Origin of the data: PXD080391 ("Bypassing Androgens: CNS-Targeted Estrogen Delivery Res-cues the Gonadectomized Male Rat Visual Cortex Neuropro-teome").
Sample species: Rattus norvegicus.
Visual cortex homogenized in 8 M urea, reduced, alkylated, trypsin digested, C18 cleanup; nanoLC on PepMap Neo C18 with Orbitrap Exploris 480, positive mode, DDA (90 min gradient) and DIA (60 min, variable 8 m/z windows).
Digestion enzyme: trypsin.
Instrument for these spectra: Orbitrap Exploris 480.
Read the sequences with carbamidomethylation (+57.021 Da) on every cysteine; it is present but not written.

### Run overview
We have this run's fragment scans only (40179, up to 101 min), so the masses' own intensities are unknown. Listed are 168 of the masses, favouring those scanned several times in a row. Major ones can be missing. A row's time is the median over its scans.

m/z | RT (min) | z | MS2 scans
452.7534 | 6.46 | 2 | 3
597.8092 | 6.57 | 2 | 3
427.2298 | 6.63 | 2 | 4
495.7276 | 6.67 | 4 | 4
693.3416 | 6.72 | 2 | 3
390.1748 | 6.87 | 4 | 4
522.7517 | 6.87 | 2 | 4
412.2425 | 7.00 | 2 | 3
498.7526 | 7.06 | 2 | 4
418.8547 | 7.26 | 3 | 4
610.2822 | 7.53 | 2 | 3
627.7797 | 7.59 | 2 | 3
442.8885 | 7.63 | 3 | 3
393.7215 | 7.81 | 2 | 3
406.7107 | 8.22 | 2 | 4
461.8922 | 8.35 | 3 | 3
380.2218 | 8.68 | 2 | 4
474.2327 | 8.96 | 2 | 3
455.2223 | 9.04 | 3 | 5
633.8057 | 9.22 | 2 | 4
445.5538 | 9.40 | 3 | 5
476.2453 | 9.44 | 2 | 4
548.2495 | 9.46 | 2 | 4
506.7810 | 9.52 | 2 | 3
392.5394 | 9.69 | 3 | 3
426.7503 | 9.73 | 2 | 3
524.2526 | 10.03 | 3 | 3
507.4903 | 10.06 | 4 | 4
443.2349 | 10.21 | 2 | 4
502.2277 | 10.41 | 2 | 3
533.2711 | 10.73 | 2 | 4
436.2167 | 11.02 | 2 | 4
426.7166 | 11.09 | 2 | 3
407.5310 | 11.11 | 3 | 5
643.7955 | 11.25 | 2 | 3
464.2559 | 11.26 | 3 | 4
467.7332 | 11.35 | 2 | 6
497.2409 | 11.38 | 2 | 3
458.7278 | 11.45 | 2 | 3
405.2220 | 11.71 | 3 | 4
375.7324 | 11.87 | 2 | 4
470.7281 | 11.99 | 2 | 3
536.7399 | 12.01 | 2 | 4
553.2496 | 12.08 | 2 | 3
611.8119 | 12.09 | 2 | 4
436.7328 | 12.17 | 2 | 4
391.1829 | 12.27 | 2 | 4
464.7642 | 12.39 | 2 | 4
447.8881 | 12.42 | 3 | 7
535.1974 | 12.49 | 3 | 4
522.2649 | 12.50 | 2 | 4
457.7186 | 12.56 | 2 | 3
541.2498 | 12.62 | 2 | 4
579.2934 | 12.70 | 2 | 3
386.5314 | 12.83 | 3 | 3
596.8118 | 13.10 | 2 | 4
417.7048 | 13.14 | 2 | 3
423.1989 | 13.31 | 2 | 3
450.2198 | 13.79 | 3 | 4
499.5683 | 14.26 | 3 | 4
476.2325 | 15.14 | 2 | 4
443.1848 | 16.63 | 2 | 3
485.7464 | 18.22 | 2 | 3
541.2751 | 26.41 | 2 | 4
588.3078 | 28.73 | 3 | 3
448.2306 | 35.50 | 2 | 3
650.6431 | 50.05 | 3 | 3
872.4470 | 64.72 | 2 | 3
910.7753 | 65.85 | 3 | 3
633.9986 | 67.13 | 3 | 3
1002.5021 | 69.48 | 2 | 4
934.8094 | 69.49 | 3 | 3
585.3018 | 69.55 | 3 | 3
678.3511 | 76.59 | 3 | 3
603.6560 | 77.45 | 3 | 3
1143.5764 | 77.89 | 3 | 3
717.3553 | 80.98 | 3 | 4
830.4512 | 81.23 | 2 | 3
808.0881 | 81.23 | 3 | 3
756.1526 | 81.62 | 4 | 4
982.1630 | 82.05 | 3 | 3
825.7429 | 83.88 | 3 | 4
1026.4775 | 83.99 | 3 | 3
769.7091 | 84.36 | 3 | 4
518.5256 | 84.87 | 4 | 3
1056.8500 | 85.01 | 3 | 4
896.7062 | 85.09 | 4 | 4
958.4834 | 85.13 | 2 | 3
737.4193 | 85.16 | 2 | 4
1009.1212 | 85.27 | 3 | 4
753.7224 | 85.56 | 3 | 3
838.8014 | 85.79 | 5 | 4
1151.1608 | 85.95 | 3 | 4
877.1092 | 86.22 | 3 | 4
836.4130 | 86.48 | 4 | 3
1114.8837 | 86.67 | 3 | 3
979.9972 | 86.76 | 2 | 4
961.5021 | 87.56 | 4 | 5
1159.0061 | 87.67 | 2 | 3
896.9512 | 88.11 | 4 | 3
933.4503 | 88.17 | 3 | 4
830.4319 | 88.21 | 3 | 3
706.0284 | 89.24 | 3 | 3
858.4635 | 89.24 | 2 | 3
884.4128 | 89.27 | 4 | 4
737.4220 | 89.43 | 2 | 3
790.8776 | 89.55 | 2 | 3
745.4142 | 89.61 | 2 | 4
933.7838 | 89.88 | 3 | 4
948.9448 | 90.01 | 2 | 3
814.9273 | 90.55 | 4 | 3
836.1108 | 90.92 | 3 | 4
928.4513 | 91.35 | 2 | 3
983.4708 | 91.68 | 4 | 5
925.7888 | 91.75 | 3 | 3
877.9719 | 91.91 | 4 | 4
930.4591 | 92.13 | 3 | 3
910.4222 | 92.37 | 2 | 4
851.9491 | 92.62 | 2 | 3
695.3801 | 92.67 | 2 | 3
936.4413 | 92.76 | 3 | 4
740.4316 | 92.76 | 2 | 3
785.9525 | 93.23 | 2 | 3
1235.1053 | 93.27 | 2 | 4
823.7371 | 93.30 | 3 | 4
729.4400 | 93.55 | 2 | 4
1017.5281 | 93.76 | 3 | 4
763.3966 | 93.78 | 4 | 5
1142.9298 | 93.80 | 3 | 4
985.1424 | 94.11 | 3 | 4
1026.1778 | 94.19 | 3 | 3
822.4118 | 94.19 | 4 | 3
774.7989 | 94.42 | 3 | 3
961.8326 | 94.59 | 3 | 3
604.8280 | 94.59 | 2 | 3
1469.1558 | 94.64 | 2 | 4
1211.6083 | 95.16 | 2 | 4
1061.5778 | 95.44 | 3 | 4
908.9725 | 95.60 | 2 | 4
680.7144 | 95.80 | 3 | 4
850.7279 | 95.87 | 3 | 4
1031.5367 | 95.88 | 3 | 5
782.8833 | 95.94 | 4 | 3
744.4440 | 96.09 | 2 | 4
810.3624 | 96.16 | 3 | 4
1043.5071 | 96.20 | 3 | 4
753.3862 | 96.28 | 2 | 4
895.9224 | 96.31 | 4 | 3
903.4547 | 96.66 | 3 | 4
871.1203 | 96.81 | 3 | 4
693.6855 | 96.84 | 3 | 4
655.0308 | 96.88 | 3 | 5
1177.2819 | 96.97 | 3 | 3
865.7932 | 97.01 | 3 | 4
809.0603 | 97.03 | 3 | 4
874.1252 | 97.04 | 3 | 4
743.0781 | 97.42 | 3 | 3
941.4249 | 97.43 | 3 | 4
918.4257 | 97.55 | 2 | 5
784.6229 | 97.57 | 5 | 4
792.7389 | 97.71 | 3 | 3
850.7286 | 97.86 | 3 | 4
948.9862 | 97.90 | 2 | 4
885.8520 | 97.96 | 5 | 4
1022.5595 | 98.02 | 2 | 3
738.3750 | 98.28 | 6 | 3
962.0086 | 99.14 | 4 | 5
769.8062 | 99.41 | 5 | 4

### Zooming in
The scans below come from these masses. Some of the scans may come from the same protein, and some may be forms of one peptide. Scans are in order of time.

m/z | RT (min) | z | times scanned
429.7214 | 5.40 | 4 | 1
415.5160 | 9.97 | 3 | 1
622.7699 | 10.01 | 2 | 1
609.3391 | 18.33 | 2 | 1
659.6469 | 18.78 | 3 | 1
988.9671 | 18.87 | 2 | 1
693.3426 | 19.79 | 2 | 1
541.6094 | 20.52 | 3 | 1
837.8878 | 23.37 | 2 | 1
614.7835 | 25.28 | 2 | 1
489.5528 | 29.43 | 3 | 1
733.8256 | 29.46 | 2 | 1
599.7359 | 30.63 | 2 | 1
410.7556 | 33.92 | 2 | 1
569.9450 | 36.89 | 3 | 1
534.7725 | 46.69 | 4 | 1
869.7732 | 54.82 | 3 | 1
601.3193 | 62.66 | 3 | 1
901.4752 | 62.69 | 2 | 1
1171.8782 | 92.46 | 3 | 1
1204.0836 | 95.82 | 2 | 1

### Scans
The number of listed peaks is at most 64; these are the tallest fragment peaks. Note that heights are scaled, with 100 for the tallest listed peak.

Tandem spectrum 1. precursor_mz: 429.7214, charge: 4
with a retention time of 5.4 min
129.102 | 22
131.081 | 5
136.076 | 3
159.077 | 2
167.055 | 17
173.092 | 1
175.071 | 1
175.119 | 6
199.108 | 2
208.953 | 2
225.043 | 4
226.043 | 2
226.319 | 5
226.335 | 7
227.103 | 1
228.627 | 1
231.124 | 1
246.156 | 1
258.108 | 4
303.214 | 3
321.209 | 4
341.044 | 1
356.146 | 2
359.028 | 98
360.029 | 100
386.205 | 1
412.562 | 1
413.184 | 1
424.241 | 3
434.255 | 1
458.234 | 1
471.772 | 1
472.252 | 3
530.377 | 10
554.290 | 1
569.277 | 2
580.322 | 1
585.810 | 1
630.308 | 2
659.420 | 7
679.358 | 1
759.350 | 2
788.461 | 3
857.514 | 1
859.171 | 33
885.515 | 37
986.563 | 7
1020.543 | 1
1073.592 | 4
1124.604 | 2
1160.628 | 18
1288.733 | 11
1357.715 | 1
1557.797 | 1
Assigned peaks: y1 = 175.119 | a2 = 131.081 | y4 = 472.252 | b2 = 159.077 | y14 = 1557.797 | y2 = 246.156 | y7^2+ = 386.205 | y12 = 1357.715 | y12^2+ = 679.358
ID: SAAESN[Deamidated]KQKNGKPEAR
How sure: about even
Other contenders: SAAESNKQKN[Deamidated]GKPEAR, less likely; SAAESNKQ[Deamidated]KNGKPEAR, less likely
Too few site-determining ions to place the modification firmly.

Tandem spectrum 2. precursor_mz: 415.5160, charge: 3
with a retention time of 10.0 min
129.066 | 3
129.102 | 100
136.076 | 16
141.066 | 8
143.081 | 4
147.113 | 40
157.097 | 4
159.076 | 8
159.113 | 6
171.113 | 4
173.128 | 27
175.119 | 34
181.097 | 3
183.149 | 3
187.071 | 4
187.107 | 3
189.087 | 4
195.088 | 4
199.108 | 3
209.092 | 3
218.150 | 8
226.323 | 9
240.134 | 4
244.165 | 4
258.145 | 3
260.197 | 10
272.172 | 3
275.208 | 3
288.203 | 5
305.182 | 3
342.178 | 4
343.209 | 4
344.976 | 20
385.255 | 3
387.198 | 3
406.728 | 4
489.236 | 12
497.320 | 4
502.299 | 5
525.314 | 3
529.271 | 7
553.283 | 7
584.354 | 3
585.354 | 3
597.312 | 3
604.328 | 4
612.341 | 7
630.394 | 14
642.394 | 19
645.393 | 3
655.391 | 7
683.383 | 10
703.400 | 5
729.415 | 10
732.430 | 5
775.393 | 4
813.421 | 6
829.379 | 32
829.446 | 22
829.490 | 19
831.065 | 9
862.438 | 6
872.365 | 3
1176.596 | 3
Assigned peaks: y1-H2O = 129.102 | y1 = 147.113 | a2 = 159.076 | b2 = 187.071 | y6 = 597.312 | y2-NH3 = 258.145 | y8 = 872.365
ID: ADSVCDGHAGQK
How sure: highly likely
Other contenders: none found

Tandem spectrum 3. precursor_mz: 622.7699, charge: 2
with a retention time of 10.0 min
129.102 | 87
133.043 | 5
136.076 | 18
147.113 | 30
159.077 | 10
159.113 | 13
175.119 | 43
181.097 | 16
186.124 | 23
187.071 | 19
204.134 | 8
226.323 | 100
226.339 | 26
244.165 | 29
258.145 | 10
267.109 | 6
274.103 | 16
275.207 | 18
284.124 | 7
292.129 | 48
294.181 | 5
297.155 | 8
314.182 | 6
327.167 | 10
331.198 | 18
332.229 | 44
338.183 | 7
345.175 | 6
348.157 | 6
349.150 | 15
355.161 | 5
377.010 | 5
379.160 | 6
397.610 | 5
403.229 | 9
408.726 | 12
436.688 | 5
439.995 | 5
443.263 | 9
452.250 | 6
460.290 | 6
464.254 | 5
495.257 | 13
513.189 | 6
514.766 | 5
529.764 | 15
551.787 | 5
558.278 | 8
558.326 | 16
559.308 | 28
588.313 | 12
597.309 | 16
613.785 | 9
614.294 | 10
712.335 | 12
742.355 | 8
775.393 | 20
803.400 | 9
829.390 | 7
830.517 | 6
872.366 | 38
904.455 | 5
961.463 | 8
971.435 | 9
Same neutral mass as scan 2, in a different charge state and at about the same time. Shared peaks include that scan's b2, y1, y6 and y8.
Assigned peaks: y1-H2O = 129.102 | y8 = 872.366 | y1 = 147.113 | b2 = 187.071 | b3 = 274.103 | y6 = 597.309 | y7 = 712.335 | y2-NH3 = 258.145 | a2 = 159.077 | y9 = 971.435 | y4 = 403.229 | y7-NH3^2+ = 348.157 | y3-H2O = 314.182 | y8^2+ = 436.688 | b4-H2O = 355.161 | Imm-C(cam) = 133.043
ID: ADSVCDGHAGQK
How sure: almost certain
Other contenders: none found

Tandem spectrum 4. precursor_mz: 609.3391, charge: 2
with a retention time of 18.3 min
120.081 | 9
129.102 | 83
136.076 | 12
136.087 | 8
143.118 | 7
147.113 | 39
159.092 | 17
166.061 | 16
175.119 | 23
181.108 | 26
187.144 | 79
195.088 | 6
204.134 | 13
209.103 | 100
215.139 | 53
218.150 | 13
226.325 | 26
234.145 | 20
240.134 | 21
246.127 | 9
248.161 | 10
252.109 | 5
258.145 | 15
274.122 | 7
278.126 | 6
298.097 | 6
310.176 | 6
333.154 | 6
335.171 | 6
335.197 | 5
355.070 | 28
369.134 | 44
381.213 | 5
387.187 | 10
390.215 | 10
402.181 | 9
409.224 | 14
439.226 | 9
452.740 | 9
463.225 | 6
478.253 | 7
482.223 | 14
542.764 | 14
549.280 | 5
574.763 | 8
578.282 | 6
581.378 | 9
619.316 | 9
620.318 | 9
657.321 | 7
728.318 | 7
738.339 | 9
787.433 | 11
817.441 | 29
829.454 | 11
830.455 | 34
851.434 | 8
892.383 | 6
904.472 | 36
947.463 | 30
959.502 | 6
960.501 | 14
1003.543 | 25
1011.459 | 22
Assigned peaks: y1-H2O = 129.102 | a2 = 187.144 | b2 = 215.139 | y1 = 147.113 | y8 = 904.472 | y7 = 817.441 | y9 = 1003.543 | y7^2+ = 409.224 | y2 = 248.161 | y8^2+ = 452.740 | y4 = 478.253
ID: TLVSPNKTETK
How sure: almost certain
Other contenders: none found
Further peaks fit a co-eluting peptide: AHCIQQM[Oxidation]TSK/2 at m/z 610.28, with b2 = 209.103 | y2 = 234.145 | b3 = 369.134 | b6 = 738.339 | y7 = 851.434 | y8 = 1011.459

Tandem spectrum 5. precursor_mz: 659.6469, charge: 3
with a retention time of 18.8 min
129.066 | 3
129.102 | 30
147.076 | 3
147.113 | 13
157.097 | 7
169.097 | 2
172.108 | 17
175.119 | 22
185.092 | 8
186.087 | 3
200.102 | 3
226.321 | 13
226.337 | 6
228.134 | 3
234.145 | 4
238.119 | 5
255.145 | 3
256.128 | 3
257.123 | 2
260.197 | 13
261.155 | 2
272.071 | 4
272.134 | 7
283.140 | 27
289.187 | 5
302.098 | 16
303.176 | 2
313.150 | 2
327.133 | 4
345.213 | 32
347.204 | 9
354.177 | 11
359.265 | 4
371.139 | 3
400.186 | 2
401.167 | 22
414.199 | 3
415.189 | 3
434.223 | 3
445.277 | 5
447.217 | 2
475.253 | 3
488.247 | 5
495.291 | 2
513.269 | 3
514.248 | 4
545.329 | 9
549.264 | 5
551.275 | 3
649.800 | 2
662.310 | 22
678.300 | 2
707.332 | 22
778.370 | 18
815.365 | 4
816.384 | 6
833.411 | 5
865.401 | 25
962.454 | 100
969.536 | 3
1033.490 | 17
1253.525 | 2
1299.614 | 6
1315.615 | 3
Assigned peaks: y10 = 962.454 | internal-QPG = 283.140 | y9 = 865.401 | y7 = 707.332 | b7 = 662.310 | y1 = 175.119 | y8 = 778.370 | y11 = 1033.490 | internal-QA-CO = 172.108 | internal-PGQA = 354.177 | y3 = 347.204 | internal-PS = 185.092 | internal-PS-CO = 157.097 | b9 = 816.384 | y5 = 549.264 | internal-APS-H2O = 238.119 | internal-PSAGT = 414.199 | internal-GQ = 186.087 | internal-QA = 200.102 | internal-AG = 129.066 | internal-APS = 256.128 | y14 = 1315.615 | a2 = 147.076 | b9-NH3^2+ = 400.186 | b5 = 447.217 | y14-NH3^2+ = 649.800 | internal-SQP = 313.150 | internal-AP = 169.097 | internal-GQA = 257.123
ID: SSKGSSQPGQAPSAGTSDTAR
How sure: almost certain
Other contenders: none found

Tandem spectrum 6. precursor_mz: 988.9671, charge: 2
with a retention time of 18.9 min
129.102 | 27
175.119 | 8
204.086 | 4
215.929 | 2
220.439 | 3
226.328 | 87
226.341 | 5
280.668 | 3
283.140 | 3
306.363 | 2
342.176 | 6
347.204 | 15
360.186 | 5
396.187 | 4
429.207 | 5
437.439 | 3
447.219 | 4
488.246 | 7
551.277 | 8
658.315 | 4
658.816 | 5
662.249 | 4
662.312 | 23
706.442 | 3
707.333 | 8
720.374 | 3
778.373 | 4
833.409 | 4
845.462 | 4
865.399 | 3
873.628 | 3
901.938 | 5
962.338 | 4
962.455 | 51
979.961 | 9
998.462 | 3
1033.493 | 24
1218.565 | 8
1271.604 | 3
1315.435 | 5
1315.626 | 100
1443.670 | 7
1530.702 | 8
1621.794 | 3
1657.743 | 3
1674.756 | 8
The same neutral mass as scan 5, in a different charge state and at about the same time. The peaks in common include that scan's y1, y3, y7, y8, y9, y10, y11 and y14.
Assigned peaks: y14 = 1315.626 | y10 = 962.455 | y11 = 1033.493 | b7 = 662.312 | y3 = 347.204 | parent-H2O^2+ = 979.961 | y13 = 1218.565 | y18 = 1674.756 | y1 = 175.119 | y16 = 1530.702 | y7 = 707.333 | y15 = 1443.670 | b4-H2O = 342.176 | y14^2+ iso1 = 658.816 | b4 = 360.186 | y19^2+ = 901.938 | b5-H2O = 429.207 | b5 = 447.219 | y14^2+ = 658.315 | y8 = 778.373 | y18-NH3 = 1657.743 | y9 = 865.399 | internal-QPG = 283.140 | b11-NH3 = 998.462
ID: SSKGSSQPGQAPSAGTSDTAR
How sure: almost certain
Other contenders: none found

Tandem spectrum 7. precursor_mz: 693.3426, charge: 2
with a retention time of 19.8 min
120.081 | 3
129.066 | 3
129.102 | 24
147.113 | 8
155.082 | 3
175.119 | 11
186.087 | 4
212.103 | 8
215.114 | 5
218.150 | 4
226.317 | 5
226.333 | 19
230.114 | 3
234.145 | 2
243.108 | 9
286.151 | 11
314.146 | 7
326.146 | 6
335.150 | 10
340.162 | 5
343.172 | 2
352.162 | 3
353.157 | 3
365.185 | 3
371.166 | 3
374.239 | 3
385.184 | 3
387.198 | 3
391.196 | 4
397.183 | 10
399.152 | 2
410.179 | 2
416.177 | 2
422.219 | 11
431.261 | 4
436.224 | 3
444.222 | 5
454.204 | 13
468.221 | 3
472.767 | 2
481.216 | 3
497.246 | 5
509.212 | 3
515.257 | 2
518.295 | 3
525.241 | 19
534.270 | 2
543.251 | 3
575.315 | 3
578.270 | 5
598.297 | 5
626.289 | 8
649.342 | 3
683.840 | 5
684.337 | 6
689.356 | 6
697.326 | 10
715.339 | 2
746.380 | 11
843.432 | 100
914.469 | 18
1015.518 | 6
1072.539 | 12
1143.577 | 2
Assigned peaks: y11 = 843.432 | y1-H2O = 129.102 | b8-H2O = 525.241 | y12 = 914.469 | b7-H2O = 454.204 | y14 = 1072.539 | a5 = 286.151 | y11^2+ = 422.219 | y10 = 746.380 | b10 = 697.326 | b4 = 243.108 | internal-PGG = 212.103 | y1 = 147.113 | b5 = 314.146 | y13 = 1015.518 | internal-PGGGG = 326.146 | parent-H2O^2+ = 684.337 | y9 = 689.356 | a4 = 215.114 | y5 = 431.261 | b3 = 186.087 | y2 = 218.150 | b8 = 543.251 | y7 = 575.315 | b6-H2O = 353.157 | b2 = 129.066 | internal-AGT = 230.114 | y4 = 374.239 | b6 = 371.166 | y6 = 518.295 | internal-PG = 155.082 | a6 = 343.172 | y15 = 1143.577 | a8 = 515.257
ID: GAGGAGTAPGGGGSGGVAK
How sure: almost certain
Other contenders: none found

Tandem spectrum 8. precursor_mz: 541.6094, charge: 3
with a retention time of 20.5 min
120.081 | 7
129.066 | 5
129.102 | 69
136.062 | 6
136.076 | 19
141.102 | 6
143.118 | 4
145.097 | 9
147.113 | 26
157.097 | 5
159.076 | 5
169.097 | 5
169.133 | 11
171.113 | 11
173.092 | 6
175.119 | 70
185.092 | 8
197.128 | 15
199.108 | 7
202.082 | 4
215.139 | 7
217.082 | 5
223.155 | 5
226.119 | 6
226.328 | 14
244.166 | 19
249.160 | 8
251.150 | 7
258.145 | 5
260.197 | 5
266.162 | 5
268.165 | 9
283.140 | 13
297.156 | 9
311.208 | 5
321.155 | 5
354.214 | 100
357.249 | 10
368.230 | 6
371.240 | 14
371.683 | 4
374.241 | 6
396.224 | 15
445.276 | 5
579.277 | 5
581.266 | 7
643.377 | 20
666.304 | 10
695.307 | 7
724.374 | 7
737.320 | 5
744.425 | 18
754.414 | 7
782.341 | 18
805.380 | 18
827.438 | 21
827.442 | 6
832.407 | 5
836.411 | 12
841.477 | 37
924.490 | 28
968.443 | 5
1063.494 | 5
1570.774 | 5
Assigned peaks: y1-H2O = 129.102 | y8 = 841.477 | y1 = 147.113 | y6 = 643.377 | y7 = 744.425 | b7 = 782.341 | b5 = 581.266 | b6 = 695.307 | y3 = 374.241 | y4 = 445.276 | b2 = 266.162 | y2 = 260.197
ID: HKDAENSPTTPANLK
How sure: almost certain
Other contenders: none found

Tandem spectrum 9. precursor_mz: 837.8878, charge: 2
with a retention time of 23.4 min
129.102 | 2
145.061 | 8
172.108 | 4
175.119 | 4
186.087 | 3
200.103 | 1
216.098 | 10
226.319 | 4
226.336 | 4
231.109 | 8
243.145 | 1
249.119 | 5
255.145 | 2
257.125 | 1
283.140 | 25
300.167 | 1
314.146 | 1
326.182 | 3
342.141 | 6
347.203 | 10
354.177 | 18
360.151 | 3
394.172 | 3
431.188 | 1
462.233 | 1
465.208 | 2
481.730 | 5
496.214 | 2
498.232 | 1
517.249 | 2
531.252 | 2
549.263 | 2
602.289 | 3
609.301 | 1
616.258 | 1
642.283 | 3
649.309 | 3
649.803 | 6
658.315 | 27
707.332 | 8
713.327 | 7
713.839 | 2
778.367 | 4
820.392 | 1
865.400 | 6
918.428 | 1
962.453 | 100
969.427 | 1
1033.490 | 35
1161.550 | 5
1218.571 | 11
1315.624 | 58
Relative to scan 5, the neutral mass is about 302.16 Da lighter. The peaks in common include that scan's y3, y5, y7, y8, y9, y10, y11 and y14. Shifted by that mass: that scan's b5 to 145.061 (b2 here), b7 to 360.151 (b4 here).
Assigned peaks: y10 = 962.453 | y14 = 1315.624 | y11 = 1033.490 | y14^2+ = 658.315 | internal-QPG = 283.140 | internal-PGQA = 354.177 | y13 = 1218.571 | internal-SQ = 216.098 | y3 = 347.203 | y7 = 707.332 | b2 = 145.061 | b8 = 713.327 | b4-H2O = 342.141 | y9 = 865.400 | y14-NH3^2+ = 649.803 | y12 = 1161.550 | y10^2+ = 481.730 | y8 = 778.367 | y1 = 175.119 | internal-QA-CO = 172.108 | b4 = 360.151 | b7 = 642.283 | internal-GQ = 186.087 | y14-H2O^2+ = 649.309 | y5-H2O = 531.252 | y5 = 549.263 | y11^2+ = 517.249 | b6-H2O = 496.214 | internal-QA = 200.103 | internal-GQA = 257.125 | y4 = 462.233
ID: GSSQPGQAPSAGTSDTAR
How sure: almost certain
Other contenders: none found

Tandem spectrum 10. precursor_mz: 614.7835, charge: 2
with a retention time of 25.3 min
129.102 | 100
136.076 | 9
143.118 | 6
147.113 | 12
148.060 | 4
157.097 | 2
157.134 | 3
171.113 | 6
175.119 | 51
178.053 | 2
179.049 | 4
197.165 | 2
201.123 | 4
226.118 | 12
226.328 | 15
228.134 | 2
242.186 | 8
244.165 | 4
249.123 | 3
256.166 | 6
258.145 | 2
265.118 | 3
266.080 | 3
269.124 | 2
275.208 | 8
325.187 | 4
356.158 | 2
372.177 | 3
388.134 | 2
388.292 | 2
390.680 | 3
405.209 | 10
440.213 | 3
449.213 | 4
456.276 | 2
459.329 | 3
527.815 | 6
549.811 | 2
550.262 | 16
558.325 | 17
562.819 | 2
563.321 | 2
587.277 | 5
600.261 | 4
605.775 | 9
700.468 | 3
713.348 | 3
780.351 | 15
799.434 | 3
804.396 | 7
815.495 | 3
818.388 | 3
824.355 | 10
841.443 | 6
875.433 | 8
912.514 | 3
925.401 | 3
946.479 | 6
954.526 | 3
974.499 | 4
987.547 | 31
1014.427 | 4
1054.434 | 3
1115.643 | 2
Assigned peaks: y1 = 175.119 | y8^2+ = 550.262 | y6 = 780.351 | b6 = 824.355 | y3 = 405.209 | Imm-Y = 136.076 | parent-H2O^2+ = 605.775 | b3 = 449.213 | y6^2+ = 390.680 | a2 = 265.118 | b7 = 925.401
ID: EYRPYDTER
How sure: almost certain
Other contenders: none found
Further peaks fit a co-eluting peptide: LKGDDLQAIKK/2 at m/z 614.87, with y1 = 147.113 | b2 = 242.186 | y2 = 275.208 | y3 = 388.292 | y4 = 459.329 | y6 = 700.468 | y7 = 815.495 | b8 = 841.443 | b9 = 954.526 | y9 = 987.547 | y10 = 1115.643

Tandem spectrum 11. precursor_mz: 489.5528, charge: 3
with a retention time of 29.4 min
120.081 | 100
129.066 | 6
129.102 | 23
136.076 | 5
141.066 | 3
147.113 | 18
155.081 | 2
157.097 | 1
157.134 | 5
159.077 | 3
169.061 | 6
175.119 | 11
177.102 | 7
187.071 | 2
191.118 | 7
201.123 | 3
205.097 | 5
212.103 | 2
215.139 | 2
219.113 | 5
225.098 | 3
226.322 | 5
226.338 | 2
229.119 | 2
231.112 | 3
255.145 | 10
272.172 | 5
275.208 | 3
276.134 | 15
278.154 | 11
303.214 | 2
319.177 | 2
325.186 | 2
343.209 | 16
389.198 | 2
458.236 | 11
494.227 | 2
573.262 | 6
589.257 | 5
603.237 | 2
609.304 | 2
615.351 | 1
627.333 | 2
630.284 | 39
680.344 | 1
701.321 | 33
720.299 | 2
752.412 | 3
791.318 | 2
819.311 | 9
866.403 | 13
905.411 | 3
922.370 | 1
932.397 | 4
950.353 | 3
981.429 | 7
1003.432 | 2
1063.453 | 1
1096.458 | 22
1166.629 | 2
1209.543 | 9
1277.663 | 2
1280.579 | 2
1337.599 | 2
Assigned peaks: y1-H2O = 129.102 | y9 = 1096.458 | y1 = 147.113 | y7 = 866.403 | y2 = 278.154 | y10 = 1209.543 | y8 = 981.429 | b2-H2O = 169.061 | a2 = 159.077 | y4 = 494.227 | b2 = 187.071 | y11 = 1280.579 | y12 = 1337.599
ID: EGALDDTRDSEMK
How sure: almost certain
Other contenders: none found

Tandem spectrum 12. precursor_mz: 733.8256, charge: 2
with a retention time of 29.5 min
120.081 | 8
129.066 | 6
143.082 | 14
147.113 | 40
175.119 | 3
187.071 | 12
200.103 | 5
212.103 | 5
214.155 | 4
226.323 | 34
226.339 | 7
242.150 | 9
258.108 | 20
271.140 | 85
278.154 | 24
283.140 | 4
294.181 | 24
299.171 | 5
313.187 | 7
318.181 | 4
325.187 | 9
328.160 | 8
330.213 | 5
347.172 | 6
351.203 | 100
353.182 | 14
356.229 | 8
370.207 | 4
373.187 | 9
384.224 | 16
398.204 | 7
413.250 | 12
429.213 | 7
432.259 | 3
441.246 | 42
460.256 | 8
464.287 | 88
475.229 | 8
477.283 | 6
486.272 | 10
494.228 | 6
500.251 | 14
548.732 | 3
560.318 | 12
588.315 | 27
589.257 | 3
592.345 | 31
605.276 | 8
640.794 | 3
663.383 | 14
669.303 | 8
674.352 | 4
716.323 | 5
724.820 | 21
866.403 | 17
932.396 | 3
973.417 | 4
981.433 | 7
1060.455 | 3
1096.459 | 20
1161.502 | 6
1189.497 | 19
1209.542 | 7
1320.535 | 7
Same neutral mass as scan 11, at another charge and at about the same time. Shared peaks include that scan's b2, y1, y2, y4, y7, y8, y9 and y10.
Assigned peaks: y1 = 147.113 | y2 = 278.154 | parent-H2O^2+ = 724.820 | y9 = 1096.459 | b3 = 258.108 | b11 = 1189.497 | y7 = 866.403 | b4-H2O = 353.182 | b2 = 187.071 | internal-GAL = 242.150 | y12^2+ = 669.303 | y10^2+ = 605.276 | y10 = 1209.542 | b12 = 1320.535 | y8 = 981.433 | a11 = 1161.502 | y4 = 494.228 | b9 = 973.417 | y11^2+ = 640.794 | b10 = 1060.455 | y9^2+ = 548.732
ID: EGALDDTRDSEMK
How sure: almost certain
Other contenders: none found

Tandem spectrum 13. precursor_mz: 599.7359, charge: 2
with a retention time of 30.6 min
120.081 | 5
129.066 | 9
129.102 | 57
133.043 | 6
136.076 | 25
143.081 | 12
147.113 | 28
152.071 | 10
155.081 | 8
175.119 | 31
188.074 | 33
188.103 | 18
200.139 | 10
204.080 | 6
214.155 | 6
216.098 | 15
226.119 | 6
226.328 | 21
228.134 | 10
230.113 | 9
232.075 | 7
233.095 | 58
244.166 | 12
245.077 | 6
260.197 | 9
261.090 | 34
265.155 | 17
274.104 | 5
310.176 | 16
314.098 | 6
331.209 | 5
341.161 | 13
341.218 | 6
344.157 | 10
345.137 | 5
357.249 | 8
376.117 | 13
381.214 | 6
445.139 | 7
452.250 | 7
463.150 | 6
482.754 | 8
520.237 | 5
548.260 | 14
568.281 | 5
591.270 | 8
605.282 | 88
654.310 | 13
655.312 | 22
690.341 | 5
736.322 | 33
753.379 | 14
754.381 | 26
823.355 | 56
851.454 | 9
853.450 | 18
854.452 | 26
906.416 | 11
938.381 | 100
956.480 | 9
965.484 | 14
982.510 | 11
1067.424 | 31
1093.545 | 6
Assigned peaks: y9 = 938.381 | y6 = 605.282 | a2 = 233.095 | y8 = 823.355 | b2 = 261.090 | y7 = 736.322 | y1 = 175.119 | y10 = 1067.424 | y5 = 548.260 | b3 = 376.117 | b4-H2O = 445.139 | Imm-C(cam) = 133.043 | b4 = 463.150 | internal-ED = 245.077 | y3 = 331.209
ID: MEDSMGGCGVR
How sure: almost certain
Other contenders: none found
Further peaks fit a co-eluting peptide: NTQVVSDAAYK/2 at m/z 598.30, with y1 = 147.113 | b2 = 216.098 | y2 = 310.176 | b3 = 344.157 | y3 = 381.214 | y4 = 452.250 | y6 = 654.310 | y7 = 753.379

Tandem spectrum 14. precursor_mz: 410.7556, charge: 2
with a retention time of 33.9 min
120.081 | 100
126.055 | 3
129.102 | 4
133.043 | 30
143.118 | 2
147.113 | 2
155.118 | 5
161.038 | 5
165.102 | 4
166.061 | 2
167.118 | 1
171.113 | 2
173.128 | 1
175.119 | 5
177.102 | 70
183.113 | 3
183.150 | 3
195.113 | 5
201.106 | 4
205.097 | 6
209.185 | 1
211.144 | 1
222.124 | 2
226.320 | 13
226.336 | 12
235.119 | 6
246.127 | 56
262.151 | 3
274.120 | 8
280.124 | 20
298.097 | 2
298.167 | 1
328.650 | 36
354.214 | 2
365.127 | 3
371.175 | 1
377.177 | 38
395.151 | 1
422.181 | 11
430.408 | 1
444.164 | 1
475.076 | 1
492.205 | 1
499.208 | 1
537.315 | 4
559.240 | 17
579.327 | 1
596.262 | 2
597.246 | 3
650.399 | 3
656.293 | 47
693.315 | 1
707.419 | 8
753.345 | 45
Assigned peaks: Imm-F = 120.081 | y6 = 707.419 | y1-H2O = 129.102 | y4 = 537.315 | y5 = 650.399 | a2 = 143.118 | b2 = 171.113 | y6^2+ = 354.214 | y1 = 147.113
ID: LGLSFRK
How sure: highly likely
Other contenders: none found
Further peaks fit a co-eluting peptide: GFCLPPHCSR/3 at m/z 410.85, with y1 = 175.119 | b2 = 205.097 | y2 = 262.151 | b3 = 365.127 | y3 = 422.181 | y4 = 559.240 | y5 = 656.293 | y6 = 753.345

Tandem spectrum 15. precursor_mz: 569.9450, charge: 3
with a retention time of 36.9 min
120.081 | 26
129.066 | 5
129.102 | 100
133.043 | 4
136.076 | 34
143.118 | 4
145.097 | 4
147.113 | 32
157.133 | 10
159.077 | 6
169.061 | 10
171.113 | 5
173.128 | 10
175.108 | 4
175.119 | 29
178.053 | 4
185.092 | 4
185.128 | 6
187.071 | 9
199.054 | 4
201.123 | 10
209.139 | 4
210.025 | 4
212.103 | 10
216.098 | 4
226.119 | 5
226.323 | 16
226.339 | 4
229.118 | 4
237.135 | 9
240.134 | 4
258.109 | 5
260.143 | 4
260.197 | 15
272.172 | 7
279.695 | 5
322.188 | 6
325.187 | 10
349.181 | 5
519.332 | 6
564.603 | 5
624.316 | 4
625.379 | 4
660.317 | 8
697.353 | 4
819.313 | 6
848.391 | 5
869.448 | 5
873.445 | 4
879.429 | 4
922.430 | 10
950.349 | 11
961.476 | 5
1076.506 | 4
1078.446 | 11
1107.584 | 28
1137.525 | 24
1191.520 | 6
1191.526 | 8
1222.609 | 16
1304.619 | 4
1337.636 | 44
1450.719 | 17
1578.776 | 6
Compared with scan 12, this peptide measures about 241.18 Da heavier. Recurring here: that scan's b2, b3 and y1. Moved by the same mass: scan 12's y2 to 519.332 (y4 here), y7 to 1107.584 (y9 here), y8 to 1222.609 (y10 here), y9 to 1337.636 (y11 here), y10 to 1450.719 (y12 here).
Assigned peaks: y1-H2O = 129.102 | y11 = 1337.636 | y1 = 147.113 | y9 = 1107.584 | y12 = 1450.719 | y10 = 1222.609 | y2 = 260.197 | b2-H2O = 169.061 | b2 = 187.071 | y11-H2O^2+ = 660.317 | a2 = 159.077 | y4 = 519.332 | y14 = 1578.776 | b3 = 258.109
ID: EGALDDTRDSEMKLK
How sure: almost certain
Other contenders: none found

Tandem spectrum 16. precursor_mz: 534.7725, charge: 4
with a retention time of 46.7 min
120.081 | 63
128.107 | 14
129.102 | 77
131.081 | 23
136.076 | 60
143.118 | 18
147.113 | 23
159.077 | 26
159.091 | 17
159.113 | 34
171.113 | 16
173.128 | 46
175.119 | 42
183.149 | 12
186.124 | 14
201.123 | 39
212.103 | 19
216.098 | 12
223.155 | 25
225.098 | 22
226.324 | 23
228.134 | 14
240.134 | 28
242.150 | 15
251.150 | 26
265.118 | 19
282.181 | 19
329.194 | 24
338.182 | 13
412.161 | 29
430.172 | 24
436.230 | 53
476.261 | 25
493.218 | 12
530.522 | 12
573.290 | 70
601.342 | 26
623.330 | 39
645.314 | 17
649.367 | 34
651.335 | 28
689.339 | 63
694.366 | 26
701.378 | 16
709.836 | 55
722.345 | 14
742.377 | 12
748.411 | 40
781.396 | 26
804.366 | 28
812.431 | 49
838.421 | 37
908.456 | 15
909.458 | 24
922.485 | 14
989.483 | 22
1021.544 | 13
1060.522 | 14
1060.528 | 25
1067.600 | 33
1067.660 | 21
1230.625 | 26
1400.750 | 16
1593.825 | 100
Assigned peaks: y14 = 1593.825 | y5 = 573.290 | Imm-F = 120.081 | Imm-Y = 136.076 | y4 = 436.230 | y1 = 175.119 | b3-H2O = 412.161 | b3 = 430.172 | a2 = 265.118 | y16^2+ = 922.485 | internal-SLH = 338.182 | parent-NH3^4+ = 530.522
ID: EYHLPINREPNSLHGGFR
How sure: highly likely
Other contenders: none found

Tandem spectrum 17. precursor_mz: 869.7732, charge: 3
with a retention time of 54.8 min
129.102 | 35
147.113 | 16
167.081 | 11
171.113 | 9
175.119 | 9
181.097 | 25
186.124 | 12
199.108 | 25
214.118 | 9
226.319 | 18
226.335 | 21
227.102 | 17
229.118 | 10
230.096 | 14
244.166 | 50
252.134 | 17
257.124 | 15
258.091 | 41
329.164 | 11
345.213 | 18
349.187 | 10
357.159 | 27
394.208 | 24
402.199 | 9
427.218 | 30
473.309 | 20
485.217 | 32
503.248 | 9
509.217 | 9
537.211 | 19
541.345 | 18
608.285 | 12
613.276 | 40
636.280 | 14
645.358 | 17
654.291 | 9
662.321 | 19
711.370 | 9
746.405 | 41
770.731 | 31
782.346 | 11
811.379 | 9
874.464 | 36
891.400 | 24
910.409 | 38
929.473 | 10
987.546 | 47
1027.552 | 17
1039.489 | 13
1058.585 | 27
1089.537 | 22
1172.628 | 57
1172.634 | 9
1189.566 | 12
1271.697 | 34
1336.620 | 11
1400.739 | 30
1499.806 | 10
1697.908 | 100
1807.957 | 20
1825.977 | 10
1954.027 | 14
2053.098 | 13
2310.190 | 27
Assigned peaks: y16 = 1697.908 | y11 = 1172.628 | y2 = 244.166 | y9 = 987.546 | internal-PC = 258.091 | y7 = 746.405 | internal-PCVQQ = 613.276 | b8 = 910.409 | y8 = 874.464 | y1-H2O = 129.102 | y12 = 1271.697 | internal-PCVQ = 485.217 | y21^3+ = 770.731 | internal-PTVE = 427.218 | y13 = 1400.739 | y10 = 1058.585 | y21 = 2310.190 | internal-PCV = 357.159 | a2 = 199.108 | y17-H2O = 1807.957 | y4 = 473.309 | b5-H2O = 537.211 | y3 = 345.213 | y6 = 645.358 | b2 = 227.102 | y1 = 147.113 | internal-QQ = 257.124 | y18 = 1954.027 | internal-PC-CO = 230.096 | b6-H2O = 636.280 | y19 = 2053.098 | internal-VN-CO = 186.124 | b11-H2O = 1189.566 | b12 = 1336.620 | b7 = 782.346 | y14 = 1499.806 | y17 = 1825.977 | internal-VE = 229.118 | internal-VN = 214.118 | b6 = 654.291 | internal-TGDK = 402.199
ID: EPAPCVQQPTVEVNALQTGDKTPK
How sure: almost certain
Other contenders: none found

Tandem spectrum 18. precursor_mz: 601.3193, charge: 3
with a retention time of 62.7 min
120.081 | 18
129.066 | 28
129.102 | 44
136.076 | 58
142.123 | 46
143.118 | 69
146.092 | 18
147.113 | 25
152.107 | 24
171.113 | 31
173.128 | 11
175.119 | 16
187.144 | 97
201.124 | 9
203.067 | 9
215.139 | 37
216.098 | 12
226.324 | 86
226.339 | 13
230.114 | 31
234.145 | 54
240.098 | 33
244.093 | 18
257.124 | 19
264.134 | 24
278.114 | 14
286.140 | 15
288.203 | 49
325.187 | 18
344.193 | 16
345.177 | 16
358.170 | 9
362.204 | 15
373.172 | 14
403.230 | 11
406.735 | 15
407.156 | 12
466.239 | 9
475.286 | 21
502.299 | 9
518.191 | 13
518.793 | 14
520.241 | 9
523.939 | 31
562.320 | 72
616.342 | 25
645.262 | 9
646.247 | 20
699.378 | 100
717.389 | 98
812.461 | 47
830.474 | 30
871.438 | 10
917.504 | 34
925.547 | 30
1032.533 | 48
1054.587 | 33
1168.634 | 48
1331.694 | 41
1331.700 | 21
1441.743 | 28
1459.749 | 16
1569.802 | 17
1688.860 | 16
Assigned peaks: y6 = 699.378 | a2 = 187.144 | y5 = 562.320 | Imm-Y = 136.076 | y2 = 234.145 | y10 = 1168.634 | y7 = 812.461 | y1-H2O = 129.102 | y11 = 1331.694 | b2 = 215.139 | y9 = 1054.587 | internal-TQ = 230.114 | y8 = 925.547 | y12-H2O = 1441.743 | y1 = 147.113 | y4 = 475.286 | internal-QQ = 257.124 | b3-H2O = 325.187 | internal-NE = 244.093 | y13-H2O = 1569.802 | y12 = 1459.749 | y3-H2O = 344.193 | y3-NH3 = 345.177 | y14 = 1688.860 | y7^2+ = 406.735 | y3 = 362.204 | internal-YN = 278.114 | y9-H2O^2+ = 518.793 | internal-QS = 216.098 | internal-YNE = 407.156 | internal-SL-CO = 173.128 | internal-YNEL = 520.241 | internal-HSLQ = 466.239 | internal-SL = 201.124 | internal-TQQ = 358.170
ID: LTQQYNELLHSLQSK
How sure: almost certain
Other contenders: none found

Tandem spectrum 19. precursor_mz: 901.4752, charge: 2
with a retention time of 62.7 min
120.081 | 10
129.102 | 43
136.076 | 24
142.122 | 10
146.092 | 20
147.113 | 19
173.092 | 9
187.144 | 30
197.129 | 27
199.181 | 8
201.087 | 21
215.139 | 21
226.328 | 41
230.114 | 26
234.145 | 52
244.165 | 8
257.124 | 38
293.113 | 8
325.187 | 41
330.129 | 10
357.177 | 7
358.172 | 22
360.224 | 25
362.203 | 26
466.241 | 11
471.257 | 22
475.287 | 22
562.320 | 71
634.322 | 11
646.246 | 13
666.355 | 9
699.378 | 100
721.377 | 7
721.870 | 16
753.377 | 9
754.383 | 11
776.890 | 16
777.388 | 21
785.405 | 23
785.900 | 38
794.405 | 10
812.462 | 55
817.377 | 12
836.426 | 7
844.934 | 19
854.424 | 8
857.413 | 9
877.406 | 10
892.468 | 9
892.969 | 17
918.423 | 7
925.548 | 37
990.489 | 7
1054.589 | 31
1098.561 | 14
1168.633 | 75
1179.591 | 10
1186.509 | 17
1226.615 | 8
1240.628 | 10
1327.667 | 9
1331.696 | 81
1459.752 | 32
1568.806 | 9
The same neutral mass as scan 18, at another charge and at about the same time. The peaks in common include scan 18's y5, y6, y7, y8, y9, y10, y11 and y12.
Assigned peaks: y6 = 699.378 | y11 = 1331.696 | y10 = 1168.633 | y5 = 562.320 | y7 = 812.462 | y2 = 234.145 | y1-H2O = 129.102 | b3-H2O = 325.187 | y13-NH3^2+ = 785.900 | internal-QQ = 257.124 | y8 = 925.548 | y12 = 1459.752 | y9 = 1054.589 | a2 = 187.144 | b2-H2O = 197.129 | y3 = 362.203 | internal-TQ = 230.114 | Imm-Y = 136.076 | y13-H2O^2+ = 785.405 | internal-TQQ = 358.172 | y4 = 475.287 | b4 = 471.257 | b2 = 215.139 | y1 = 147.113 | y14^2+ = 844.934 | parent-NH3^2+ = 892.969 | y12-NH3^2+ = 721.870 | b5 = 634.322 | internal-HSLQ = 466.241 | b10 = 1240.628 | b7 = 877.406 | y13^2+ = 794.405 | parent-H2O^2+ = 892.468 | y11^2+ = 666.355 | b13 = 1568.806 | b11 = 1327.667 | y12-H2O^2+ = 721.377 | b8 = 990.489 | internal-NEL = 357.177 | y14-NH3^2+ = 836.426
ID: LTQQYNELLHSLQSK
How sure: almost certain
Other contenders: none found

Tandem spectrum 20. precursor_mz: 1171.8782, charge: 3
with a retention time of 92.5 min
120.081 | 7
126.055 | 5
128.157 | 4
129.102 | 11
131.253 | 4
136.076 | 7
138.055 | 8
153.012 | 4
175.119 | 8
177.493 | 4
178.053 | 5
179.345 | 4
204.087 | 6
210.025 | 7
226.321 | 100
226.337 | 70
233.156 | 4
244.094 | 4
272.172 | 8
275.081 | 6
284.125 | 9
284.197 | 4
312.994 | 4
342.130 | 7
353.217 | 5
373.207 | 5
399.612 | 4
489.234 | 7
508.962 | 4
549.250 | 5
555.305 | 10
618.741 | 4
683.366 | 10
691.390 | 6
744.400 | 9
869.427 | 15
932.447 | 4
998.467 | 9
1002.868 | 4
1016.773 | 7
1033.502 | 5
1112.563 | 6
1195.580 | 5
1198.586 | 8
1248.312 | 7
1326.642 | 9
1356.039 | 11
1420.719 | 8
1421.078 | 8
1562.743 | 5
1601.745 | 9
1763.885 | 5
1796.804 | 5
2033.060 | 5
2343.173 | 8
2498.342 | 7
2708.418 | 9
Assigned peaks: y8 = 869.427 | y6 = 683.366 | y4 = 555.305 | b3-H2O = 284.125 | y9 = 998.467 | y13 = 1326.642 | y2 = 272.172 | y1 = 175.119 | y11 = 1198.586 | Imm-Y = 136.076 | y17 = 1796.804
ID: ETAVQPLPLYDTPYEPEDEGASLEGEGAPWPR
How sure: highly likely
Other contenders: none found

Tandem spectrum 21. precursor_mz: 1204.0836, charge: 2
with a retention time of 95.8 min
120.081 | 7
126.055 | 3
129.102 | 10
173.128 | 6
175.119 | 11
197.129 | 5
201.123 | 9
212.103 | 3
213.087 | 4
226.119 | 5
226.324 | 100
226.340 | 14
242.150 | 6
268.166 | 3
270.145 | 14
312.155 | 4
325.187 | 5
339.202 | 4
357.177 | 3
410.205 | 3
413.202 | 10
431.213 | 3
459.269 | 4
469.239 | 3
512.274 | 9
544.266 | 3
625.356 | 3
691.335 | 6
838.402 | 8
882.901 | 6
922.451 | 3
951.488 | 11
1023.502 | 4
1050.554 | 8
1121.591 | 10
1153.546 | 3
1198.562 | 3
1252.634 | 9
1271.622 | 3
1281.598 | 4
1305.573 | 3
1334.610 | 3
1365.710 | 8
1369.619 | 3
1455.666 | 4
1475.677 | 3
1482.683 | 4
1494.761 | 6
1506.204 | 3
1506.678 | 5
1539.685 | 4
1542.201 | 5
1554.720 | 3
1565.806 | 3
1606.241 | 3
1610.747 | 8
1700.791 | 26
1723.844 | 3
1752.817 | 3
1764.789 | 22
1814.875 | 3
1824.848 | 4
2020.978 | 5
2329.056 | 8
Assigned peaks: y1 = 175.119 | y15 = 1610.747 | Imm-F = 120.081 | b3 = 242.150 | y13 = 1482.683 | y4 = 459.269 | y9 = 1023.502 | y17 = 1752.817 | y8 = 922.451
ID: GALGSPVAAAGAAMQETFGCVVANR via the M+2 peak
How sure: more likely than not
Other contenders: GALGSPVAAAGAAMQ[Deamidated]ETFGCVVANR via the M+1 peak, less likely
Either deamidation, or the instrument picked a heavier isotope.

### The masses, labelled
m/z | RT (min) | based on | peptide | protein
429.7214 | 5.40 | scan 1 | SAAESN[Deamidated]KQKNGKPEAR (only a guess) | Bcas1 (or a close relative), if the peptide is right
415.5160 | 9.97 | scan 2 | ADSVCDGHAGQK | Bcas1 (or a close relative)
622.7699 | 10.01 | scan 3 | ADSVCDGHAGQK | Bcas1 (or a close relative)
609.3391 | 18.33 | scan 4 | TLVSPNKTETK | Bcas1 (or a close relative)
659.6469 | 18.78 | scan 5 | SSKGSSQPGQAPSAGTSDTAR | Bcas1 (or a close relative)
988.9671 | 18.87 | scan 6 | SSKGSSQPGQAPSAGTSDTAR | Bcas1 (or a close relative)
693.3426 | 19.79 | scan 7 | GAGGAGTAPGGGGSGGVAK | Shf
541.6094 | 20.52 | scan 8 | HKDAENSPTTPANLK | Bcas1 (or a close relative)
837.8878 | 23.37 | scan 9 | GSSQPGQAPSAGTSDTAR | Bcas1 (or a close relative)
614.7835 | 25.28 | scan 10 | EYRPYDTER | Habp4
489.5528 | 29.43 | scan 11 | EGALDDTRDSEMK | Clu
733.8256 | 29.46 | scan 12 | EGALDDTRDSEMK | Clu
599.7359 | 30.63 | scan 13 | MEDSMGGCGVR | Habp4
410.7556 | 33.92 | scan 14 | LGLSFRK | Bcas1 (or a close relative)
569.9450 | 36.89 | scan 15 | EGALDDTRDSEMKLK | Clu
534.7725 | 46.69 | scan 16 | EYHLPINREPNSLHGGFR | Galm
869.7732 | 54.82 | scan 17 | EPAPCVQQPTVEVNALQTGDKTPK | Bcas1 (or a close relative)
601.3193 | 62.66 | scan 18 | LTQQYNELLHSLQSK | Clu
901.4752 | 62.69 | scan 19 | LTQQYNELLHSLQSK | Clu
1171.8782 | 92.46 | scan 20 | ETAVQPLPLYDTPYEPEDEGASLEGEGAPWPR | Shf
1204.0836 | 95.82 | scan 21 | GALGSPVAAAGAAMQETFGCVVANR via the M+2 peak (uncertain) | Habp4

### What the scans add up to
- Scans 2, 3, 4, 5, 6, 8, 9, 14 and 17: 7 peptides of Isoform 3 of Breast carcinoma-amplified sequence 1 homolog (Bcas1, Q3ZB98-3). These scans cover residues 293-303, 314-325, 343-349, 353-367, 384-404 and 493-516 of its 556 residues. Each could also come from a close relative. Scan 1 may belong here too.
- Scans 7 and 20: 2 peptides of Src homology 2 domain containing F (Shf, F1M4K0). These scans cover residues 31-49 and 216-247 of its 484 residues.
- Scans 10, 13 and 21: 3 peptides of Intracellular hyaluronan-binding protein 4 (Habp4, A1L1K8). These scans cover residues 3-27, 149-157 and 227-237 of its 411 residues.
- Scans 11, 12, 15, 18 and 19: 3 peptides of Clusterin (Clu, P05371). These scans cover residues 81-95 and 336-350 of its 447 residues.